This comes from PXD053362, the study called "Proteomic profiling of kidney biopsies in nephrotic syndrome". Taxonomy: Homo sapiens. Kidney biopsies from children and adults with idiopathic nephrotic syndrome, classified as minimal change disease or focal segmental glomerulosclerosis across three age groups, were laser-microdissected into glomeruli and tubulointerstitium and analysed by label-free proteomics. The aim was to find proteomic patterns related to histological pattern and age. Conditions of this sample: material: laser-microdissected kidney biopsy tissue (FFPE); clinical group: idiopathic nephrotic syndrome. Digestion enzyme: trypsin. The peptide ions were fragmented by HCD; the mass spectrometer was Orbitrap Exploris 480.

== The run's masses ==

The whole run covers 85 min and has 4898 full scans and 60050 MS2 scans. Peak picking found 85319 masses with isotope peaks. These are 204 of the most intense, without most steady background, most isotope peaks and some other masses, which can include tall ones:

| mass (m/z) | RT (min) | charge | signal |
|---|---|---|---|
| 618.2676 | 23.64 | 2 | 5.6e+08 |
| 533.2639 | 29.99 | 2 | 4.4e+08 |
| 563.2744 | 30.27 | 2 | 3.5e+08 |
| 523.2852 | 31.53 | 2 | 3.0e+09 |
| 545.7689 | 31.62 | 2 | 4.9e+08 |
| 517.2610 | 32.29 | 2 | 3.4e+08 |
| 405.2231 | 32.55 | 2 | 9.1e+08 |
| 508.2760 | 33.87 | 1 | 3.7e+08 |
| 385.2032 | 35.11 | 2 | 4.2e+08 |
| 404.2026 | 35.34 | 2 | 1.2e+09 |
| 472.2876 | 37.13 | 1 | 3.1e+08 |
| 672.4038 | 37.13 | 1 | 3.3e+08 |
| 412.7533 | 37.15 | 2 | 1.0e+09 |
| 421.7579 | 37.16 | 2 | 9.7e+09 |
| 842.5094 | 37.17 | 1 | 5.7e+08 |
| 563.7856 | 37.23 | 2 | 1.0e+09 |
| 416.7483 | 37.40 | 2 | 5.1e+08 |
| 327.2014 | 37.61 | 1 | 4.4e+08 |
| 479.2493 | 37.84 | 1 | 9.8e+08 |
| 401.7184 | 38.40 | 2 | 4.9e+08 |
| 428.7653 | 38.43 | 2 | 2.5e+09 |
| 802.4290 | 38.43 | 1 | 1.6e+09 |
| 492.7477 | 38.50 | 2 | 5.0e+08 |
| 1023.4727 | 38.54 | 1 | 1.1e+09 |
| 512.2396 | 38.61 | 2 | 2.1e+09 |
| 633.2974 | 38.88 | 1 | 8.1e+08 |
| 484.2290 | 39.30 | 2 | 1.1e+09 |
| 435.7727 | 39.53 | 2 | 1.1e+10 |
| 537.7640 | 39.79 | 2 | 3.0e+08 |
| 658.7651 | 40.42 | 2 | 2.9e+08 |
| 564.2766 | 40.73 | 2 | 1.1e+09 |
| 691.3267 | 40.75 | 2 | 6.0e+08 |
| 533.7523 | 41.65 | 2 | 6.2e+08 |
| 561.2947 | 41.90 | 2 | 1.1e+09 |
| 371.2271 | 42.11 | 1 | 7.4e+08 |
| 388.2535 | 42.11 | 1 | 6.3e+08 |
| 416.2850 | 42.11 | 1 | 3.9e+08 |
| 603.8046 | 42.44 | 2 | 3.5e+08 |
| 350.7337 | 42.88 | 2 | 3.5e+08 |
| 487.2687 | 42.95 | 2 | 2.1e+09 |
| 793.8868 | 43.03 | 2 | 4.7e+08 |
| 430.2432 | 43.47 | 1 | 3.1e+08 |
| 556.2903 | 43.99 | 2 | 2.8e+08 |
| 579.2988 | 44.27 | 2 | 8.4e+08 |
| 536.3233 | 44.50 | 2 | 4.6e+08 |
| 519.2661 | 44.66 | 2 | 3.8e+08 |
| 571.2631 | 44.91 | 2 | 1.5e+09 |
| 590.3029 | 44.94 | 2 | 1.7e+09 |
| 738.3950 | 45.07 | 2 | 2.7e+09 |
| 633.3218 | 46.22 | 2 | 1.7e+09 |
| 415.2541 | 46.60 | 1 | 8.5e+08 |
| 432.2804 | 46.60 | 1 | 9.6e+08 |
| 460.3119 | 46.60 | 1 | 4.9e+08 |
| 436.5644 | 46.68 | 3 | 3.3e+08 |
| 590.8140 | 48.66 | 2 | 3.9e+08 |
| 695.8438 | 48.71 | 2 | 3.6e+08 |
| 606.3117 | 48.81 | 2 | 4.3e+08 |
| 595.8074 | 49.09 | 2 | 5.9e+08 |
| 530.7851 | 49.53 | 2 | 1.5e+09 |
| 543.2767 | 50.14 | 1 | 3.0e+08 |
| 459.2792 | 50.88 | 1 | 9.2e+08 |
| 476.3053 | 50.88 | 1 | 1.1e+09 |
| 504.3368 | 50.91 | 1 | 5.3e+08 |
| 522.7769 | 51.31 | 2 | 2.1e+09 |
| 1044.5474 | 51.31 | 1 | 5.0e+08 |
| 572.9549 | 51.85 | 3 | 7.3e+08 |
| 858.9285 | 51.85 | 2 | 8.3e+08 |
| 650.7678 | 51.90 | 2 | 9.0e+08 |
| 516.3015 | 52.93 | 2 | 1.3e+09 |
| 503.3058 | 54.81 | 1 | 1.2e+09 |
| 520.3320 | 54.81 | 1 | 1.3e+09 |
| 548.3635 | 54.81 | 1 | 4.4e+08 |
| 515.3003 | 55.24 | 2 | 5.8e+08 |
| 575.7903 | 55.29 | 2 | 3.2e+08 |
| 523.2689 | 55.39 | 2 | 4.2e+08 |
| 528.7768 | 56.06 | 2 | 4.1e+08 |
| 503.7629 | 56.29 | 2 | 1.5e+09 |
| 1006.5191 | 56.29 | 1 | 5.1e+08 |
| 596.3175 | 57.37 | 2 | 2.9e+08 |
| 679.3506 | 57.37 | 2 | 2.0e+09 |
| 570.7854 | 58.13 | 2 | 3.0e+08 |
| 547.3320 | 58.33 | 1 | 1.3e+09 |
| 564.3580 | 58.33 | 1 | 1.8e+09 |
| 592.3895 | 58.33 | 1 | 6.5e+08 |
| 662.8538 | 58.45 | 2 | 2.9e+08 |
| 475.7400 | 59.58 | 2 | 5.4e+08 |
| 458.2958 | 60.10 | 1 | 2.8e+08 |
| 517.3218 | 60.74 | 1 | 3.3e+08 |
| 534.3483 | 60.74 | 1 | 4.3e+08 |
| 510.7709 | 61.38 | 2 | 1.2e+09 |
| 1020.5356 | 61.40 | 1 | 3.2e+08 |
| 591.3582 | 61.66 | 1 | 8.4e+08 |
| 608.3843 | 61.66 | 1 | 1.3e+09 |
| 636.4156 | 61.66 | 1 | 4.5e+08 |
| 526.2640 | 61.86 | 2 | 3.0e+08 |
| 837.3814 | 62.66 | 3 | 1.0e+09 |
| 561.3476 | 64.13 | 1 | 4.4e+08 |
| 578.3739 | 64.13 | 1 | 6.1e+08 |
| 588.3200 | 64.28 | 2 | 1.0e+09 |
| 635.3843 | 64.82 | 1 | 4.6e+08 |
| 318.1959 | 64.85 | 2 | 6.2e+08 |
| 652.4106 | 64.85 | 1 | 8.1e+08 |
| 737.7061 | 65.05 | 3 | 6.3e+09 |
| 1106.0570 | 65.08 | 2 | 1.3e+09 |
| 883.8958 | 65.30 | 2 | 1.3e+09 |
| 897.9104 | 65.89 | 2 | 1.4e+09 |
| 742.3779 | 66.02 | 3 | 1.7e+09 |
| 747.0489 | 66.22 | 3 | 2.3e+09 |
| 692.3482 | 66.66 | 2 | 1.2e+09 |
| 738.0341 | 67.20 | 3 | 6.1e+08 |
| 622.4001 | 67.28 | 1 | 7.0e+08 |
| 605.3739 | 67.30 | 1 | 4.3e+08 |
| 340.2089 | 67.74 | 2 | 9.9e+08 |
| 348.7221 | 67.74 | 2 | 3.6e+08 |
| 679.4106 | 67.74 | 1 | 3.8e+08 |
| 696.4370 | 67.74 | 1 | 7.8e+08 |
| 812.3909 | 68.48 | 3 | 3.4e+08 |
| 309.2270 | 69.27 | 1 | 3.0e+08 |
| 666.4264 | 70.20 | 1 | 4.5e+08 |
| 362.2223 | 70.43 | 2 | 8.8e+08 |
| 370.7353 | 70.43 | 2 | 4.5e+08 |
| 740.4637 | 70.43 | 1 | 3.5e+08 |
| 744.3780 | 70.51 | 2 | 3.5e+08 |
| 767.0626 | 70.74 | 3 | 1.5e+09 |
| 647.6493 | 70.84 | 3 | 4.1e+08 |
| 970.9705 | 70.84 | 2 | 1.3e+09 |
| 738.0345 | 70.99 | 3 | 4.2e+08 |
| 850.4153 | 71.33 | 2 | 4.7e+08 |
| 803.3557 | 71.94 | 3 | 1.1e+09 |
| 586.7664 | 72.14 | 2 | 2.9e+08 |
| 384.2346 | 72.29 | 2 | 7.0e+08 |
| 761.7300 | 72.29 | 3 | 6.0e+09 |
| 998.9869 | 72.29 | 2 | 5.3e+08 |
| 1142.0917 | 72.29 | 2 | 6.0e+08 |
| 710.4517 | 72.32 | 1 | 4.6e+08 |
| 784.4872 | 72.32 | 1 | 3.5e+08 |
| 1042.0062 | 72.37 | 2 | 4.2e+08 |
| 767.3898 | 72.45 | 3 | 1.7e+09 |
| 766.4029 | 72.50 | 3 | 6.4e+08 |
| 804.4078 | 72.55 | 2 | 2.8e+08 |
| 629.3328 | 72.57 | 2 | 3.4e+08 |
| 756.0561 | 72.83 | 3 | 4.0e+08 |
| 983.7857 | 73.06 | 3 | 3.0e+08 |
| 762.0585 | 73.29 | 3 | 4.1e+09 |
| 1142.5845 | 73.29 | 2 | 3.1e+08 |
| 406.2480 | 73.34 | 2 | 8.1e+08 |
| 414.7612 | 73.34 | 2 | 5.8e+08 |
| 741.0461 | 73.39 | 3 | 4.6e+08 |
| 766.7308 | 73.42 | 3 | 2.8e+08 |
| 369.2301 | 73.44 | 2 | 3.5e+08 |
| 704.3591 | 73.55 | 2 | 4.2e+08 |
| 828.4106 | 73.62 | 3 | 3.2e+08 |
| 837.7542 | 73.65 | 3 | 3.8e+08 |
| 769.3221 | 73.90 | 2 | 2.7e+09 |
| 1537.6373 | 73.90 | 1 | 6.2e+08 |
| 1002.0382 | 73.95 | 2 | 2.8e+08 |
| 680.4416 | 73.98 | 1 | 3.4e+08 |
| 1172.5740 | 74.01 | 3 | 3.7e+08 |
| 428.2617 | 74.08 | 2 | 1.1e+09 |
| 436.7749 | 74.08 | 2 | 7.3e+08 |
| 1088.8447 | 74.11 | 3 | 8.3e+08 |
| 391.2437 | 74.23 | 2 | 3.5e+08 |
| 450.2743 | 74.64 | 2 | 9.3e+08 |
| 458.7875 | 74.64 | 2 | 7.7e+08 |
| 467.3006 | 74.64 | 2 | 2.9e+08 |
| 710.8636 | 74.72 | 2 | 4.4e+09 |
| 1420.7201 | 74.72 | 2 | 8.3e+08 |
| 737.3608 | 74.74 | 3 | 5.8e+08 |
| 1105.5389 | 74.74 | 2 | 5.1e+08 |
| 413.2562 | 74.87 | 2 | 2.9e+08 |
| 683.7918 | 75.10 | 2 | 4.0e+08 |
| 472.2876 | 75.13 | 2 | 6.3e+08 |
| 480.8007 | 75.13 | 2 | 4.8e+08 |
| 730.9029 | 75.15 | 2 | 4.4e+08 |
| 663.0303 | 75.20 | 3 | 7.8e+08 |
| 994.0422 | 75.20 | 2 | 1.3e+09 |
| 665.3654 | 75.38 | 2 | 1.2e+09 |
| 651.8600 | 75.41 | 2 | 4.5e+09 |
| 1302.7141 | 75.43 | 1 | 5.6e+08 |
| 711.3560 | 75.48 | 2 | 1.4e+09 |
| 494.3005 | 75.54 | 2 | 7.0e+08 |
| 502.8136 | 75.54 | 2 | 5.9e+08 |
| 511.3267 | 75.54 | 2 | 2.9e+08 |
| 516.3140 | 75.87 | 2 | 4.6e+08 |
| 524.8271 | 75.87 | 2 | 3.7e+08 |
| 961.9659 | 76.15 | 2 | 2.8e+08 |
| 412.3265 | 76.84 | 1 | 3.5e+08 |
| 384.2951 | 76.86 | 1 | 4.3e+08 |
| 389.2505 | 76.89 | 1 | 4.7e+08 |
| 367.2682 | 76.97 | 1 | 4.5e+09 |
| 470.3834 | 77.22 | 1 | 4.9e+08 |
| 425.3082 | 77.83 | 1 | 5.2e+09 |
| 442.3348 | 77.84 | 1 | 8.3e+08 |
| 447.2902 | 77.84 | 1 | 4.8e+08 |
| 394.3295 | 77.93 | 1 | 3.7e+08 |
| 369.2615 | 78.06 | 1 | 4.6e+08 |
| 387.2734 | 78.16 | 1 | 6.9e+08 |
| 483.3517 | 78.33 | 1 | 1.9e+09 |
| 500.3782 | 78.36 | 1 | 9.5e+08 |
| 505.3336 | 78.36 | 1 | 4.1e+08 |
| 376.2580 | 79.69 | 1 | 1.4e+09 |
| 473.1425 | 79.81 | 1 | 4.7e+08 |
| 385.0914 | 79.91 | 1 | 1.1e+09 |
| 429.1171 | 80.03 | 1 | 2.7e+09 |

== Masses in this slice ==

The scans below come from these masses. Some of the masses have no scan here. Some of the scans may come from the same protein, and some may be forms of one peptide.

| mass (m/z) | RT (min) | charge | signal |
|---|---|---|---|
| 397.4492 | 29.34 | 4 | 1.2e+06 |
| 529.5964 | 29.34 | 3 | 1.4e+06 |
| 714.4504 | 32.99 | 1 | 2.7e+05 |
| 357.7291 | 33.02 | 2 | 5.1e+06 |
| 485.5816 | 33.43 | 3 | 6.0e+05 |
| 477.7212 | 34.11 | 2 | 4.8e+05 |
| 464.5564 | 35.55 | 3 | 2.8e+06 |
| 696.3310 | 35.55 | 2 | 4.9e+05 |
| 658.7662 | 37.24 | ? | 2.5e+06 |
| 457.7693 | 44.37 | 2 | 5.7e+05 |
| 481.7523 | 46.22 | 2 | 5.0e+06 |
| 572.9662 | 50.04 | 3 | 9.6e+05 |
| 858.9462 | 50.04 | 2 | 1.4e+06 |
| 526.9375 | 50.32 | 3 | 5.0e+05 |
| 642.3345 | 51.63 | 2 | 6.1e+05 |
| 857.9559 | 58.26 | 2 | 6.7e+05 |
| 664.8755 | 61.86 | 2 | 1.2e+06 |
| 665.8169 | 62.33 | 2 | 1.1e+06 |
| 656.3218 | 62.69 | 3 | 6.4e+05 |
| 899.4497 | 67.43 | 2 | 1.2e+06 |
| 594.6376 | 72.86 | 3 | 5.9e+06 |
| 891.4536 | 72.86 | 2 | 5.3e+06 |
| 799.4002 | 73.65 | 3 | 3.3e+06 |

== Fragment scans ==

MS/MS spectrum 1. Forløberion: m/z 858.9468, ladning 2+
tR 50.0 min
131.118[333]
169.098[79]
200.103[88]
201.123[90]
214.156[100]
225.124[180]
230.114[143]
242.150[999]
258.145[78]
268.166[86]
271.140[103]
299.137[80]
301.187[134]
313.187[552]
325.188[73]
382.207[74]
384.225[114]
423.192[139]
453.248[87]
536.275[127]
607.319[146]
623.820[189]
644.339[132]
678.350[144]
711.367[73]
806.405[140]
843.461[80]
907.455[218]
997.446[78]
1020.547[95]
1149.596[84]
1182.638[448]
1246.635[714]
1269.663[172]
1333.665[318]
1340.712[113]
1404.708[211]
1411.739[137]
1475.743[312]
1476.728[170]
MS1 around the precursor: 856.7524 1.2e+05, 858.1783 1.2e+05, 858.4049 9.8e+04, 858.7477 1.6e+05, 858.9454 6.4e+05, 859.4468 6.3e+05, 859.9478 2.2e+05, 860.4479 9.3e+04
Suggested sequence: LQAASPELTQAAIM[Oxidation]EK (0.99)
Peaks accounted for: 200.103 is int(QA), 214.156 is a2, 225.124 is b2-NH3, 230.114 is int(TQ), 242.150 is b2, 258.145 is y2-H2O, 271.140 is int(QAA), 313.187 is b3, 384.225 is b4, 423.192 is y3, 453.248 is b5-H2O, 536.275 is y4, 607.319 is y5, 623.820 is y11^2, 678.350 is y6, 806.405 is y7, 843.461 is y8-CH4SO, 907.455 is y8, 1020.547 is y9, 1182.638 is y11-CH4SO, 1246.635 is y11, 1269.663 is y12-CH4SO, 1333.665 is y12, 1340.712 is y13-CH4SO, 1404.708 is y13, 1411.739 is y14-CH4SO, 1475.743 is y14

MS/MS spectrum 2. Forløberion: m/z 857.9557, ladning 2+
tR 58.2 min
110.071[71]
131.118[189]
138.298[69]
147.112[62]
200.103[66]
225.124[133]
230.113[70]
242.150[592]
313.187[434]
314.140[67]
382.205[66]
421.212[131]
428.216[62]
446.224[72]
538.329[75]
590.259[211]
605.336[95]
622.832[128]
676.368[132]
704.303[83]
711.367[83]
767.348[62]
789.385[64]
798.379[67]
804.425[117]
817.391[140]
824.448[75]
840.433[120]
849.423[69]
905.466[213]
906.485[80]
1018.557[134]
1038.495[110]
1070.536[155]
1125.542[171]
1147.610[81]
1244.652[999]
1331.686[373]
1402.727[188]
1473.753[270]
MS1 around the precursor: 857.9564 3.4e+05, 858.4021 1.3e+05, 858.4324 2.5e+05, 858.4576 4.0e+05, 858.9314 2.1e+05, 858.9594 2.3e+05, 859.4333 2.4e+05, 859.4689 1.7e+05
Against scan 1, the neutral mass is about 1.98 Da lighter. The peaks in common include scan 1's b2 and b3. Shifted by that mass: that scan's y3 to 421.212, y5 to 605.336, y6 to 676.368, y7 to 804.425, y8 to 905.466.
Suggested sequence: LQAASPELTQAAIME[Methyl]K (0.85)
Peaks accounted for: 147.112 is y1, 200.103 is int(QA), 225.124 is b2-NH3, 230.113 is int(TQ), 242.150 is b2, 313.187 is b3, 421.212 is y3, 605.336 is y5, 622.832 is y11^2, 676.368 is y6, 804.425 is y7, 905.466 is y8, 1018.557 is y9, 1147.610 is y10, 1244.652 is y11, 1331.686 is y12, 1402.727 is y13, 1473.753 is y14

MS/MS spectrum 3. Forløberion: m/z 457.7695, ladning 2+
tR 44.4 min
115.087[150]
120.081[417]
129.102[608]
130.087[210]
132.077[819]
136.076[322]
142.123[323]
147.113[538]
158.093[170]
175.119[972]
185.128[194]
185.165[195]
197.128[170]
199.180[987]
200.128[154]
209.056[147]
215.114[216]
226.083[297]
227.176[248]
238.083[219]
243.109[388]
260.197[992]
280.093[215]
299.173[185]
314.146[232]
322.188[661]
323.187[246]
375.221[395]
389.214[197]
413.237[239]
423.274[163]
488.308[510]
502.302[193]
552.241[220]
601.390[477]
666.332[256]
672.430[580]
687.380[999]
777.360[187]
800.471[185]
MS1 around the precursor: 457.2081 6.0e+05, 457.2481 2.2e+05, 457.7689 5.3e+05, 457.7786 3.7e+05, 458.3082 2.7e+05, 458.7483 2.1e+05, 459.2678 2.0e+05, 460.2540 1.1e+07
Suggested sequence: NQAILDLK (0.99)
Peaks accounted for: 129.102 is y1-H2O, 130.087 is y1-NH3, 147.113 is y1, 215.114 is a2, 226.083 is b2-NH3, 243.109 is b2, 260.197 is y2, 314.146 is b3, 375.221 is y3, 413.237 is int(AILD), 488.308 is y4, 601.390 is y5, 672.430 is y6

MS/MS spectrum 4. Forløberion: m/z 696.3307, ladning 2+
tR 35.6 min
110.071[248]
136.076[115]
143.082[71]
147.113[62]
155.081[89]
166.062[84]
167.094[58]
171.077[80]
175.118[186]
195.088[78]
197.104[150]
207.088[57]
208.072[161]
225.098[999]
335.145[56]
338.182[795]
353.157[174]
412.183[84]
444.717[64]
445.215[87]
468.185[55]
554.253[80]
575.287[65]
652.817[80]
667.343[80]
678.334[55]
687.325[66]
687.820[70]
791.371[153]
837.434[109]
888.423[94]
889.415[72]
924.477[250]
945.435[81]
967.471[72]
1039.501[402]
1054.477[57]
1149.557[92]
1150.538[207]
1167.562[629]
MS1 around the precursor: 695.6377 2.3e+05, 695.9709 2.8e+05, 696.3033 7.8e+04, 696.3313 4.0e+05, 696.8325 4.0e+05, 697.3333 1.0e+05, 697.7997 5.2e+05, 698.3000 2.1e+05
Suggested sequence: SHQDSGLITDYR (0.99)
Peaks accounted for: 110.071 is H immonium, 136.076 is Y immonium, 175.118 is y1, 197.104 is a2, 207.088 is b2-H2O, 225.098 is b2, 335.145 is b3-H2O, 338.182 is y2, 353.157 is b3, 468.185 is b4, 554.253 is y4, 652.817 is y11^2, 667.343 is y5, 687.325 is p-H2O^2, 687.820 is p-NH3^2, 924.477 is y8, 1039.501 is y9, 1054.477 is b10, 1149.557 is y10-H2O, 1150.538 is y10-NH3, 1167.562 is y10

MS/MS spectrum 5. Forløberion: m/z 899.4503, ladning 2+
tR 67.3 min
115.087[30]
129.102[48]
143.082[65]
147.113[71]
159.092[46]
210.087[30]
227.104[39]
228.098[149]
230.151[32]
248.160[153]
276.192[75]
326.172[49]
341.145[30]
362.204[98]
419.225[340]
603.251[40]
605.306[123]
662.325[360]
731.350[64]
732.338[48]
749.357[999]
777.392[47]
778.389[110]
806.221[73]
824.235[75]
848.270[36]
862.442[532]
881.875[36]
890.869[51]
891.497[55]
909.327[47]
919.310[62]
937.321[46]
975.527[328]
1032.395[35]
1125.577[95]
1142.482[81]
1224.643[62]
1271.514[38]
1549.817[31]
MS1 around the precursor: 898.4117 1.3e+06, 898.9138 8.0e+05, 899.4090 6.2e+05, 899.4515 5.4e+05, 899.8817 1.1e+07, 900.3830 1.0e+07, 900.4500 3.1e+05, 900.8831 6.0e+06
Suggested sequence: M[Oxidation]TPEVVGEQVTSYLTK (0.80)
Peaks accounted for: 129.102 is y1-H2O, 147.113 is y1, 230.151 is y2-H2O, 248.160 is y2, 1125.577 is y10, 1224.643 is y11, 1549.817 is y14

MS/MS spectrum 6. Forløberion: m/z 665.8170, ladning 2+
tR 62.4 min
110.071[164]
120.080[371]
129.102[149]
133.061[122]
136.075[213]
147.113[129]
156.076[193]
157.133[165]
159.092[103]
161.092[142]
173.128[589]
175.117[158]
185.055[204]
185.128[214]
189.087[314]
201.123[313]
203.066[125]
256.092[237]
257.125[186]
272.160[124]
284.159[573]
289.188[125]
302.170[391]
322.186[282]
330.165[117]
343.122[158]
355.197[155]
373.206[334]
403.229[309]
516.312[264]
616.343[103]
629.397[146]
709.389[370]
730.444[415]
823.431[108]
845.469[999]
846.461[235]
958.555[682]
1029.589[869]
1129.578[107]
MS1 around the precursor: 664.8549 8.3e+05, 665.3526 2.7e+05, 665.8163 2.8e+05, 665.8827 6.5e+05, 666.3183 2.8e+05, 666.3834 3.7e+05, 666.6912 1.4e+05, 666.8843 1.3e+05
Suggested sequence: DSASFNPELLTH (0.90)
Peaks accounted for: 110.071 is H immonium, 120.080 is F immonium, 156.076 is y1, 185.055 is b2-H2O, 203.066 is b2, 256.092 is b3-H2O, 257.125 is y2, 343.122 is b4-H2O, 355.197 is y6^2, 709.389 is y6, 823.431 is y7

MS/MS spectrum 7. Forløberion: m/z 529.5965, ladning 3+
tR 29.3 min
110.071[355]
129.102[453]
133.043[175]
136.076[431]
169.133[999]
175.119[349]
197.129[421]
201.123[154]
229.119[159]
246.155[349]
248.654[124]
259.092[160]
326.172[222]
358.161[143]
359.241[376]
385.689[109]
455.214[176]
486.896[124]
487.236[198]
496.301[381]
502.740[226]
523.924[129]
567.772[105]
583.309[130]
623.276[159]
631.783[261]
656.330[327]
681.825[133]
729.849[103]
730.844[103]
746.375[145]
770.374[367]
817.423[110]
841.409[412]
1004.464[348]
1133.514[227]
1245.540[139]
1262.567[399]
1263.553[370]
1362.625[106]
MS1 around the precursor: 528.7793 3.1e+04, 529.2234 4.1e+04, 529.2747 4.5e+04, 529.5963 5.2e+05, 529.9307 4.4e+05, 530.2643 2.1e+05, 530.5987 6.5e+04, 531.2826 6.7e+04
Suggested sequence: KPVEEYANC[Carbamidomethyl]HLAR (0.99)
Peaks accounted for: 110.071 is H immonium, 133.043 is C(cam) immonium, 136.076 is Y immonium, 169.133 is int(PV-CO), 175.119 is y1, 197.129 is int(PV), 201.123 is int(VE-CO), 229.119 is int(VE), 246.155 is y2, 248.654 is y4^2, 259.092 is int(EE), 326.172 is int(PVE), 358.161 is int(VEE), 359.241 is y3, 385.689 is y6^2, 455.214 is int(PVEE), 486.896 is y12^3, 487.236 is y12^3+i, 496.301 is y4, 502.740 is y8^2, 523.924 is p-NH3^3, 583.309 is b5, 623.276 is y10-NH3^2, 631.783 is y10^2, 656.330 is y5, 729.849 is y12^2, 746.375 is b6, 770.374 is y6, 817.423 is b7, 841.409 is y7, 1004.464 is y8, 1133.514 is y9, 1245.540 is y10-NH3, 1262.567 is y10

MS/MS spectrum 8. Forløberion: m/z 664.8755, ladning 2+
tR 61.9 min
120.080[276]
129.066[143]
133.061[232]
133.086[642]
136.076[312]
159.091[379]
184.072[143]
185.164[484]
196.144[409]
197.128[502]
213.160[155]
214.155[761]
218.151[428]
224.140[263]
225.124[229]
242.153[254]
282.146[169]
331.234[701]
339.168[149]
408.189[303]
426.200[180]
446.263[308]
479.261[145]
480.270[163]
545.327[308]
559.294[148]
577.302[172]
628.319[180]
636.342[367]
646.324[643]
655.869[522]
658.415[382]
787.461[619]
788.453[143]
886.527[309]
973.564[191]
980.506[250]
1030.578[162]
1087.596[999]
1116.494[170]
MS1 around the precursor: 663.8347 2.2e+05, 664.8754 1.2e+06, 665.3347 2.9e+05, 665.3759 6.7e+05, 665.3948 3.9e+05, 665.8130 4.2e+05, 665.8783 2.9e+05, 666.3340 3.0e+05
Suggested sequence: not identified

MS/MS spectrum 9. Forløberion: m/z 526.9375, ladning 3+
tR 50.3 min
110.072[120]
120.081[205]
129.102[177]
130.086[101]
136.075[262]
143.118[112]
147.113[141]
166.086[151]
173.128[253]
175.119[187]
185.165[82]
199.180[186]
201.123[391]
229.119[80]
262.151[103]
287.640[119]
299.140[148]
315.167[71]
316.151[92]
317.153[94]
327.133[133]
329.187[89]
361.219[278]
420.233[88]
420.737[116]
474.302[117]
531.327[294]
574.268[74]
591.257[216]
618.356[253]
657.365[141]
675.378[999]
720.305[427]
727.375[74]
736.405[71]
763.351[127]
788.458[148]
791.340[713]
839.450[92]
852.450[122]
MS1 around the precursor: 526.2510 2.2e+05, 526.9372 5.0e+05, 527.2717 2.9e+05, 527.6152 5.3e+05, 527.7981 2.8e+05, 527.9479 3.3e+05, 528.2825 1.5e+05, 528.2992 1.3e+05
Suggested sequence: K[Methyl]MMADEALGSGLVSR (0.45) or KMMAD[Methyl]EALGSGLVSR (0.30) or KMMADE[Methyl]ALGSGLVSR (0.05)
Peaks accounted for, taking the likeliest candidate: 175.119 is y1, 262.151 is y2, 315.167 is int(LGSG), 329.187 is y7-H2O^2, 361.219 is y3, 474.302 is y4, 531.327 is y5, 591.257 is b5, 618.356 is y6, 657.365 is y7-H2O, 675.378 is y7, 720.305 is b6, 763.351 is a7, 788.458 is y8, 791.340 is b7

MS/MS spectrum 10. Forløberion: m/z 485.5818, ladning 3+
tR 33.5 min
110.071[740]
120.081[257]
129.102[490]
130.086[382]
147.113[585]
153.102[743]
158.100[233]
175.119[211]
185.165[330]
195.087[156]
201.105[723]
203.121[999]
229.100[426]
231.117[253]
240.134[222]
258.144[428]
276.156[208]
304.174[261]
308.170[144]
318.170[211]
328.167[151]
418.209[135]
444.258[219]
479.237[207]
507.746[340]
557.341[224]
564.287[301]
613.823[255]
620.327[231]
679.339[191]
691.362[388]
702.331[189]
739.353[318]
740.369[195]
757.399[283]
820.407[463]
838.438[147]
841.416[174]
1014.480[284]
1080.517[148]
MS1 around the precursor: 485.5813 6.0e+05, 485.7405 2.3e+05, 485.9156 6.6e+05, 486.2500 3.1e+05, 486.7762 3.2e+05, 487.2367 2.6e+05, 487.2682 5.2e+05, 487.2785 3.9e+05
Suggested sequence: PMVLGHEASGTVEK (0.99)
Peaks accounted for: 110.071 is H immonium, 129.102 is y1-H2O, 130.086 is y1-NH3, 147.113 is y1, 195.087 is int(GH), 201.105 is a2, 203.121 is int(MV-CO), 229.100 is b2, 231.117 is int(MV), 258.144 is y2-H2O, 276.156 is y2, 308.170 is int(LGH), 318.170 is b6^2, 328.167 is b3, 418.209 is b8^2, 479.237 is y9^2, 507.746 is y10^2, 564.287 is y11^2, 613.823 is y12^2, 620.327 is y6, 679.339 is y13^2, 691.362 is y7, 820.407 is y8, 1014.480 is y10, 1080.517 is b11

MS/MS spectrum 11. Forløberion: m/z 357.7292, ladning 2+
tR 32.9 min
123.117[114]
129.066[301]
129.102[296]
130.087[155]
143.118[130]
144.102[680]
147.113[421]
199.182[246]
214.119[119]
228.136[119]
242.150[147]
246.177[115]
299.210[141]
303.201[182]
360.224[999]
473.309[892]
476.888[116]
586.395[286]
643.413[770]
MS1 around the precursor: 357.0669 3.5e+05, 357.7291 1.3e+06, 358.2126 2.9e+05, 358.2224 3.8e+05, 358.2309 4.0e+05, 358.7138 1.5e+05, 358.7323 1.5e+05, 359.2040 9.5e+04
Suggested sequence: AGLIGGVK (0.99)
Peaks accounted for: 129.066 is b2, 129.102 is y1-H2O, 130.087 is y1-NH3, 147.113 is y1, 214.119 is int(GGV), 228.136 is int(IGG), 242.150 is b3, 246.177 is y2, 303.201 is y3, 360.224 is y4, 473.309 is y5, 586.395 is y6, 643.413 is y7

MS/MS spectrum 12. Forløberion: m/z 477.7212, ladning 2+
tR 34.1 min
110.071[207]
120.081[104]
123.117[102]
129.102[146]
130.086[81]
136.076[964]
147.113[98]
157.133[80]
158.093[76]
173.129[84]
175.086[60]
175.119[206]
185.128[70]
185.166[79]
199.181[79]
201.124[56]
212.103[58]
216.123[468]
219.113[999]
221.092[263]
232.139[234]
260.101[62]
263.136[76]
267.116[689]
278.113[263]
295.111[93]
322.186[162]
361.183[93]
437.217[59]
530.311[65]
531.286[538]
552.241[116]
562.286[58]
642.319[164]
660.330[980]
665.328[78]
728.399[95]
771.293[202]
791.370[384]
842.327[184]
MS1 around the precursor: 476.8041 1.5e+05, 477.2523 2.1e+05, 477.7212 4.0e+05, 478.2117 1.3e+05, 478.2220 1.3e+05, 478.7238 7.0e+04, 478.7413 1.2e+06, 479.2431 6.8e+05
Suggested sequence: YMEGIEGR (0.99)
Peaks accounted for: 136.076 is Y immonium, 158.093 is y1-NH3, 175.119 is y1, 232.139 is y2, 267.116 is a2, 295.111 is b2, 361.183 is y3, 531.286 is y5, 642.319 is y6-H2O, 660.330 is y6, 791.370 is y7

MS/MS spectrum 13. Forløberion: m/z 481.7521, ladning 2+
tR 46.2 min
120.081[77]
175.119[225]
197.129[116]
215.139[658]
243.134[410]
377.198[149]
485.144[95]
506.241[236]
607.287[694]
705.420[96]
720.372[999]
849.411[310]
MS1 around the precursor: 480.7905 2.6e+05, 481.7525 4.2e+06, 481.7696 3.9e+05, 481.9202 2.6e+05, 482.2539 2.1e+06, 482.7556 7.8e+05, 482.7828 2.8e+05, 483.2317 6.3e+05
Suggested sequence: LELTEMAR (0.99)
Peaks accounted for: 175.119 is y1, 215.139 is a2, 243.134 is b2, 377.198 is y3, 506.241 is y4, 607.287 is y5, 720.372 is y6, 849.411 is y7

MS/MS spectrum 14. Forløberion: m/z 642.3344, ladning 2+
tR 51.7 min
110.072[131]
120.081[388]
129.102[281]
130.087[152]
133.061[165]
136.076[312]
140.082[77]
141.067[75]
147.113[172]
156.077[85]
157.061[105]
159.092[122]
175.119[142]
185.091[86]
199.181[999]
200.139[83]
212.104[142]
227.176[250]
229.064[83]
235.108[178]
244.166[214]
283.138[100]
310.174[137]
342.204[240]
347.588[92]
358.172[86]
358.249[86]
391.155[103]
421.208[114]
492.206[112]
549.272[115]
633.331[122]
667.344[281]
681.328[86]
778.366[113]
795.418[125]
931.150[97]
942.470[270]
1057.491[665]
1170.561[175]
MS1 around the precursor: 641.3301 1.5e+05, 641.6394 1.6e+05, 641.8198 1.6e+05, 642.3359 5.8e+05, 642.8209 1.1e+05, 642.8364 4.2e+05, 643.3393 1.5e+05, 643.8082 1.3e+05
Suggested sequence: ILDFQTQQYK (0.99)
Peaks accounted for: 120.081 is F immonium, 129.102 is y1-H2O, 130.087 is y1-NH3, 136.076 is Y immonium, 147.113 is y1, 199.181 is a2, 227.176 is b2, 310.174 is y2, 342.204 is b3, 358.172 is int(QTQ), 421.208 is y3-NH3, 492.206 is int(DFQT), 549.272 is y4-NH3, 633.331 is p-H2O^2, 667.344 is y5, 778.366 is y6-NH3, 942.470 is y7, 1057.491 is y8

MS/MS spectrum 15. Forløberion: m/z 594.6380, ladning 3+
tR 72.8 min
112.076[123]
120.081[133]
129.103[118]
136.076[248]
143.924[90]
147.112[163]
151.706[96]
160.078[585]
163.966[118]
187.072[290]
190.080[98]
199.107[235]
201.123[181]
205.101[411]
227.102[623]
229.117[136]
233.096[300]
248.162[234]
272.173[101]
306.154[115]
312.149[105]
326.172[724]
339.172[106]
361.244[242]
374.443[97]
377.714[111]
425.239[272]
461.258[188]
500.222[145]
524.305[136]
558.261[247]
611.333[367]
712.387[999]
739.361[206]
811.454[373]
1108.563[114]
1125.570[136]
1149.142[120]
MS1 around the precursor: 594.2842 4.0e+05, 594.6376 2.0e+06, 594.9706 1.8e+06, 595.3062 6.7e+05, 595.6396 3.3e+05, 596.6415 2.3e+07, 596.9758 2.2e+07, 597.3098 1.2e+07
Suggested sequence: MTPEVVGEQVTSYLTK (0.99)
Peaks accounted for: 129.103 is y1-H2O, 136.076 is Y immonium, 147.112 is y1, 187.072 is int(GE), 199.107 is int(TP), 201.123 is int(VT), 205.101 is a2, 227.102 is int(PE), 229.117 is int(EV), 233.096 is b2, 248.162 is y2, 326.172 is int(PEV), 361.244 is y3, 425.239 is int(PEVV), 461.258 is y8-H2O^2, 524.305 is y4, 558.261 is b5, 611.333 is y5, 712.387 is y6, 811.454 is y7, 1108.563 is y10-NH3, 1125.570 is y10

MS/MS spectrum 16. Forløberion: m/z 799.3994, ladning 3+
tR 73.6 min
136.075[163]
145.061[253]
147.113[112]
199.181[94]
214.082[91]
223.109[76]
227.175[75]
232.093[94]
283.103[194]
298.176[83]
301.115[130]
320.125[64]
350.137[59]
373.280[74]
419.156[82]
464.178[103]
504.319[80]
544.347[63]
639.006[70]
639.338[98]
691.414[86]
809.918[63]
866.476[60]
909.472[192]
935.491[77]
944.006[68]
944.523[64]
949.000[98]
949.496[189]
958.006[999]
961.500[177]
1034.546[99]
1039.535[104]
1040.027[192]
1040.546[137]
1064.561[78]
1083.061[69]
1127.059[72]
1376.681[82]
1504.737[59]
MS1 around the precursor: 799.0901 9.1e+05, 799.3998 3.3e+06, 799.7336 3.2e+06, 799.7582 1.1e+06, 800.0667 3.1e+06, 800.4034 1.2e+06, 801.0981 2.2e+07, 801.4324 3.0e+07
Suggested sequence: SGSTVFAEIQGVIDAC[Carbamidomethyl]IKLSGM[Oxidation]P (0.45) or SGSTVFAEIQGVIDAC[Carbamidomethyl]IKLSGMP[Oxidation] (0.20)
Peaks accounted for, taking the likeliest candidate: 145.061 is b2, 214.082 is b3-H2O, 232.093 is b3, 320.125 is y3, 909.472 is y17^2, 1083.061 is y20^2, 1376.681 is y13, 1504.737 is y14

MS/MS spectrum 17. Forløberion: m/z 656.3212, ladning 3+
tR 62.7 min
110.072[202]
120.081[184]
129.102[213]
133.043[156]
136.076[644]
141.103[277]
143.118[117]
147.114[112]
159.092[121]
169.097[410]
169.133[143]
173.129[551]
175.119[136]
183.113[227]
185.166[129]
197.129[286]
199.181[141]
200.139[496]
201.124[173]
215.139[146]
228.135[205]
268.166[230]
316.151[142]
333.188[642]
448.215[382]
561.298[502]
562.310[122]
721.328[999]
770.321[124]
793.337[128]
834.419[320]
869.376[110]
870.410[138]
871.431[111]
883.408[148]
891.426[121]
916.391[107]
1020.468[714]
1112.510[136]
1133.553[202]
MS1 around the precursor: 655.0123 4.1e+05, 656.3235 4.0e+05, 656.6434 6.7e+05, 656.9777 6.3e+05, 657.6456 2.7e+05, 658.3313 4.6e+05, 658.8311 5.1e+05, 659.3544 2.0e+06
Suggested sequence: NLNEK[Methyl]DYELLC[Carbamidomethyl]LDGTR (0.45) or NLNE[Methyl]KDYELLC[Carbamidomethyl]LDGTR (0.25) or NLNEKD[Methyl]YELLC[Carbamidomethyl]LDGTR (0.15)
Peaks accounted for, taking the likeliest candidate: 133.043 is C(cam) immonium, 136.076 is Y immonium, 175.119 is y1, 200.139 is a2, 228.135 is b2, 333.188 is y3, 448.215 is y4, 561.298 is y5, 721.328 is y6, 834.419 is y7, 870.410 is y14^2, 891.426 is b7, 1020.468 is b8, 1133.553 is b9

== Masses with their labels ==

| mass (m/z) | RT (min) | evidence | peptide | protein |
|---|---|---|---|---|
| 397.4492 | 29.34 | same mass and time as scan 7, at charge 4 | KPVEEYANC[Carbamidomethyl]HLAR | TF |
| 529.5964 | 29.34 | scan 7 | KPVEEYANC[Carbamidomethyl]HLAR | TF |
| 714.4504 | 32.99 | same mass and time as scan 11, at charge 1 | AGLIGGVK | DDC |
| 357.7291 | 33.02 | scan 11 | AGLIGGVK | DDC |
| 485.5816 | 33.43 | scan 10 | PMVLGHEASGTVEK | SORD |
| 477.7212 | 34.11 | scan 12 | YMEGIEGR | DDC |
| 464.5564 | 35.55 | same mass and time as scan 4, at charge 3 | SHQDSGLITDYR | DDC |
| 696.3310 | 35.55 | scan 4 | SHQDSGLITDYR | DDC |
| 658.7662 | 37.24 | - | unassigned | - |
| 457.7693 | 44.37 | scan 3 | NQAILDLK | PCBD2 |
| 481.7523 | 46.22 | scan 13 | LELTEMAR | CALB1 |
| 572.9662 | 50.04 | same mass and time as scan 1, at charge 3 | LQAASPELTQAAIM[Oxidation]EK | DDC |
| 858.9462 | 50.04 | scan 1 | LQAASPELTQAAIM[Oxidation]EK | DDC |
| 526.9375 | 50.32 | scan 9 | K[Methyl]MMADEALGSGLVSR (site uncertain) | ECH1 |
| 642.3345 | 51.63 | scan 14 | ILDFQTQQYK | ACOX1 |
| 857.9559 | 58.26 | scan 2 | LQAASPELTQAAIME[Methyl]K | DDC |
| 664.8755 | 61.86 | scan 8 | unassigned | - |
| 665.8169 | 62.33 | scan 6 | DSASFNPELLTH | ACOX1 |
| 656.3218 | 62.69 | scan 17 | NLNEK[Methyl]DYELLC[Carbamidomethyl]LDGTR (site uncertain) | TF |
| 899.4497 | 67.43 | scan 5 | M[Oxidation]TPEVVGEQVTSYLTK (uncertain) | CNDP2, if the peptide is right |
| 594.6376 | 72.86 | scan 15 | MTPEVVGEQVTSYLTK | CNDP2 |
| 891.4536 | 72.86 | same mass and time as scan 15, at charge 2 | MTPEVVGEQVTSYLTK | CNDP2 |
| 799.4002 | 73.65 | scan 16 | SGSTVFAEIQGVIDAC[Carbamidomethyl]IKLSGM[Oxidation]P (only a guess) | AP3M1, if the peptide is right |

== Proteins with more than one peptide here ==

- Scans 1, 2, 4, 11 and 12: 4 peptides of Aromatic-L-amino-acid decarboxylase (DDC, P20711). These scans cover residues 20-27, 167-182, 198-205 and 336-347 of its 480 residues.
- Scans 6 and 14: 2 peptides of Peroxisomal acyl-coenzyme A oxidase 1 (ACOX1, Q15067). These scans cover residues 10-21 and 321-330 of its 660 residues.
- Scans 7 and 17: 2 peptides of Serotransferrin (TF, P02787). These scans cover residues 572-600 of its 698 residues.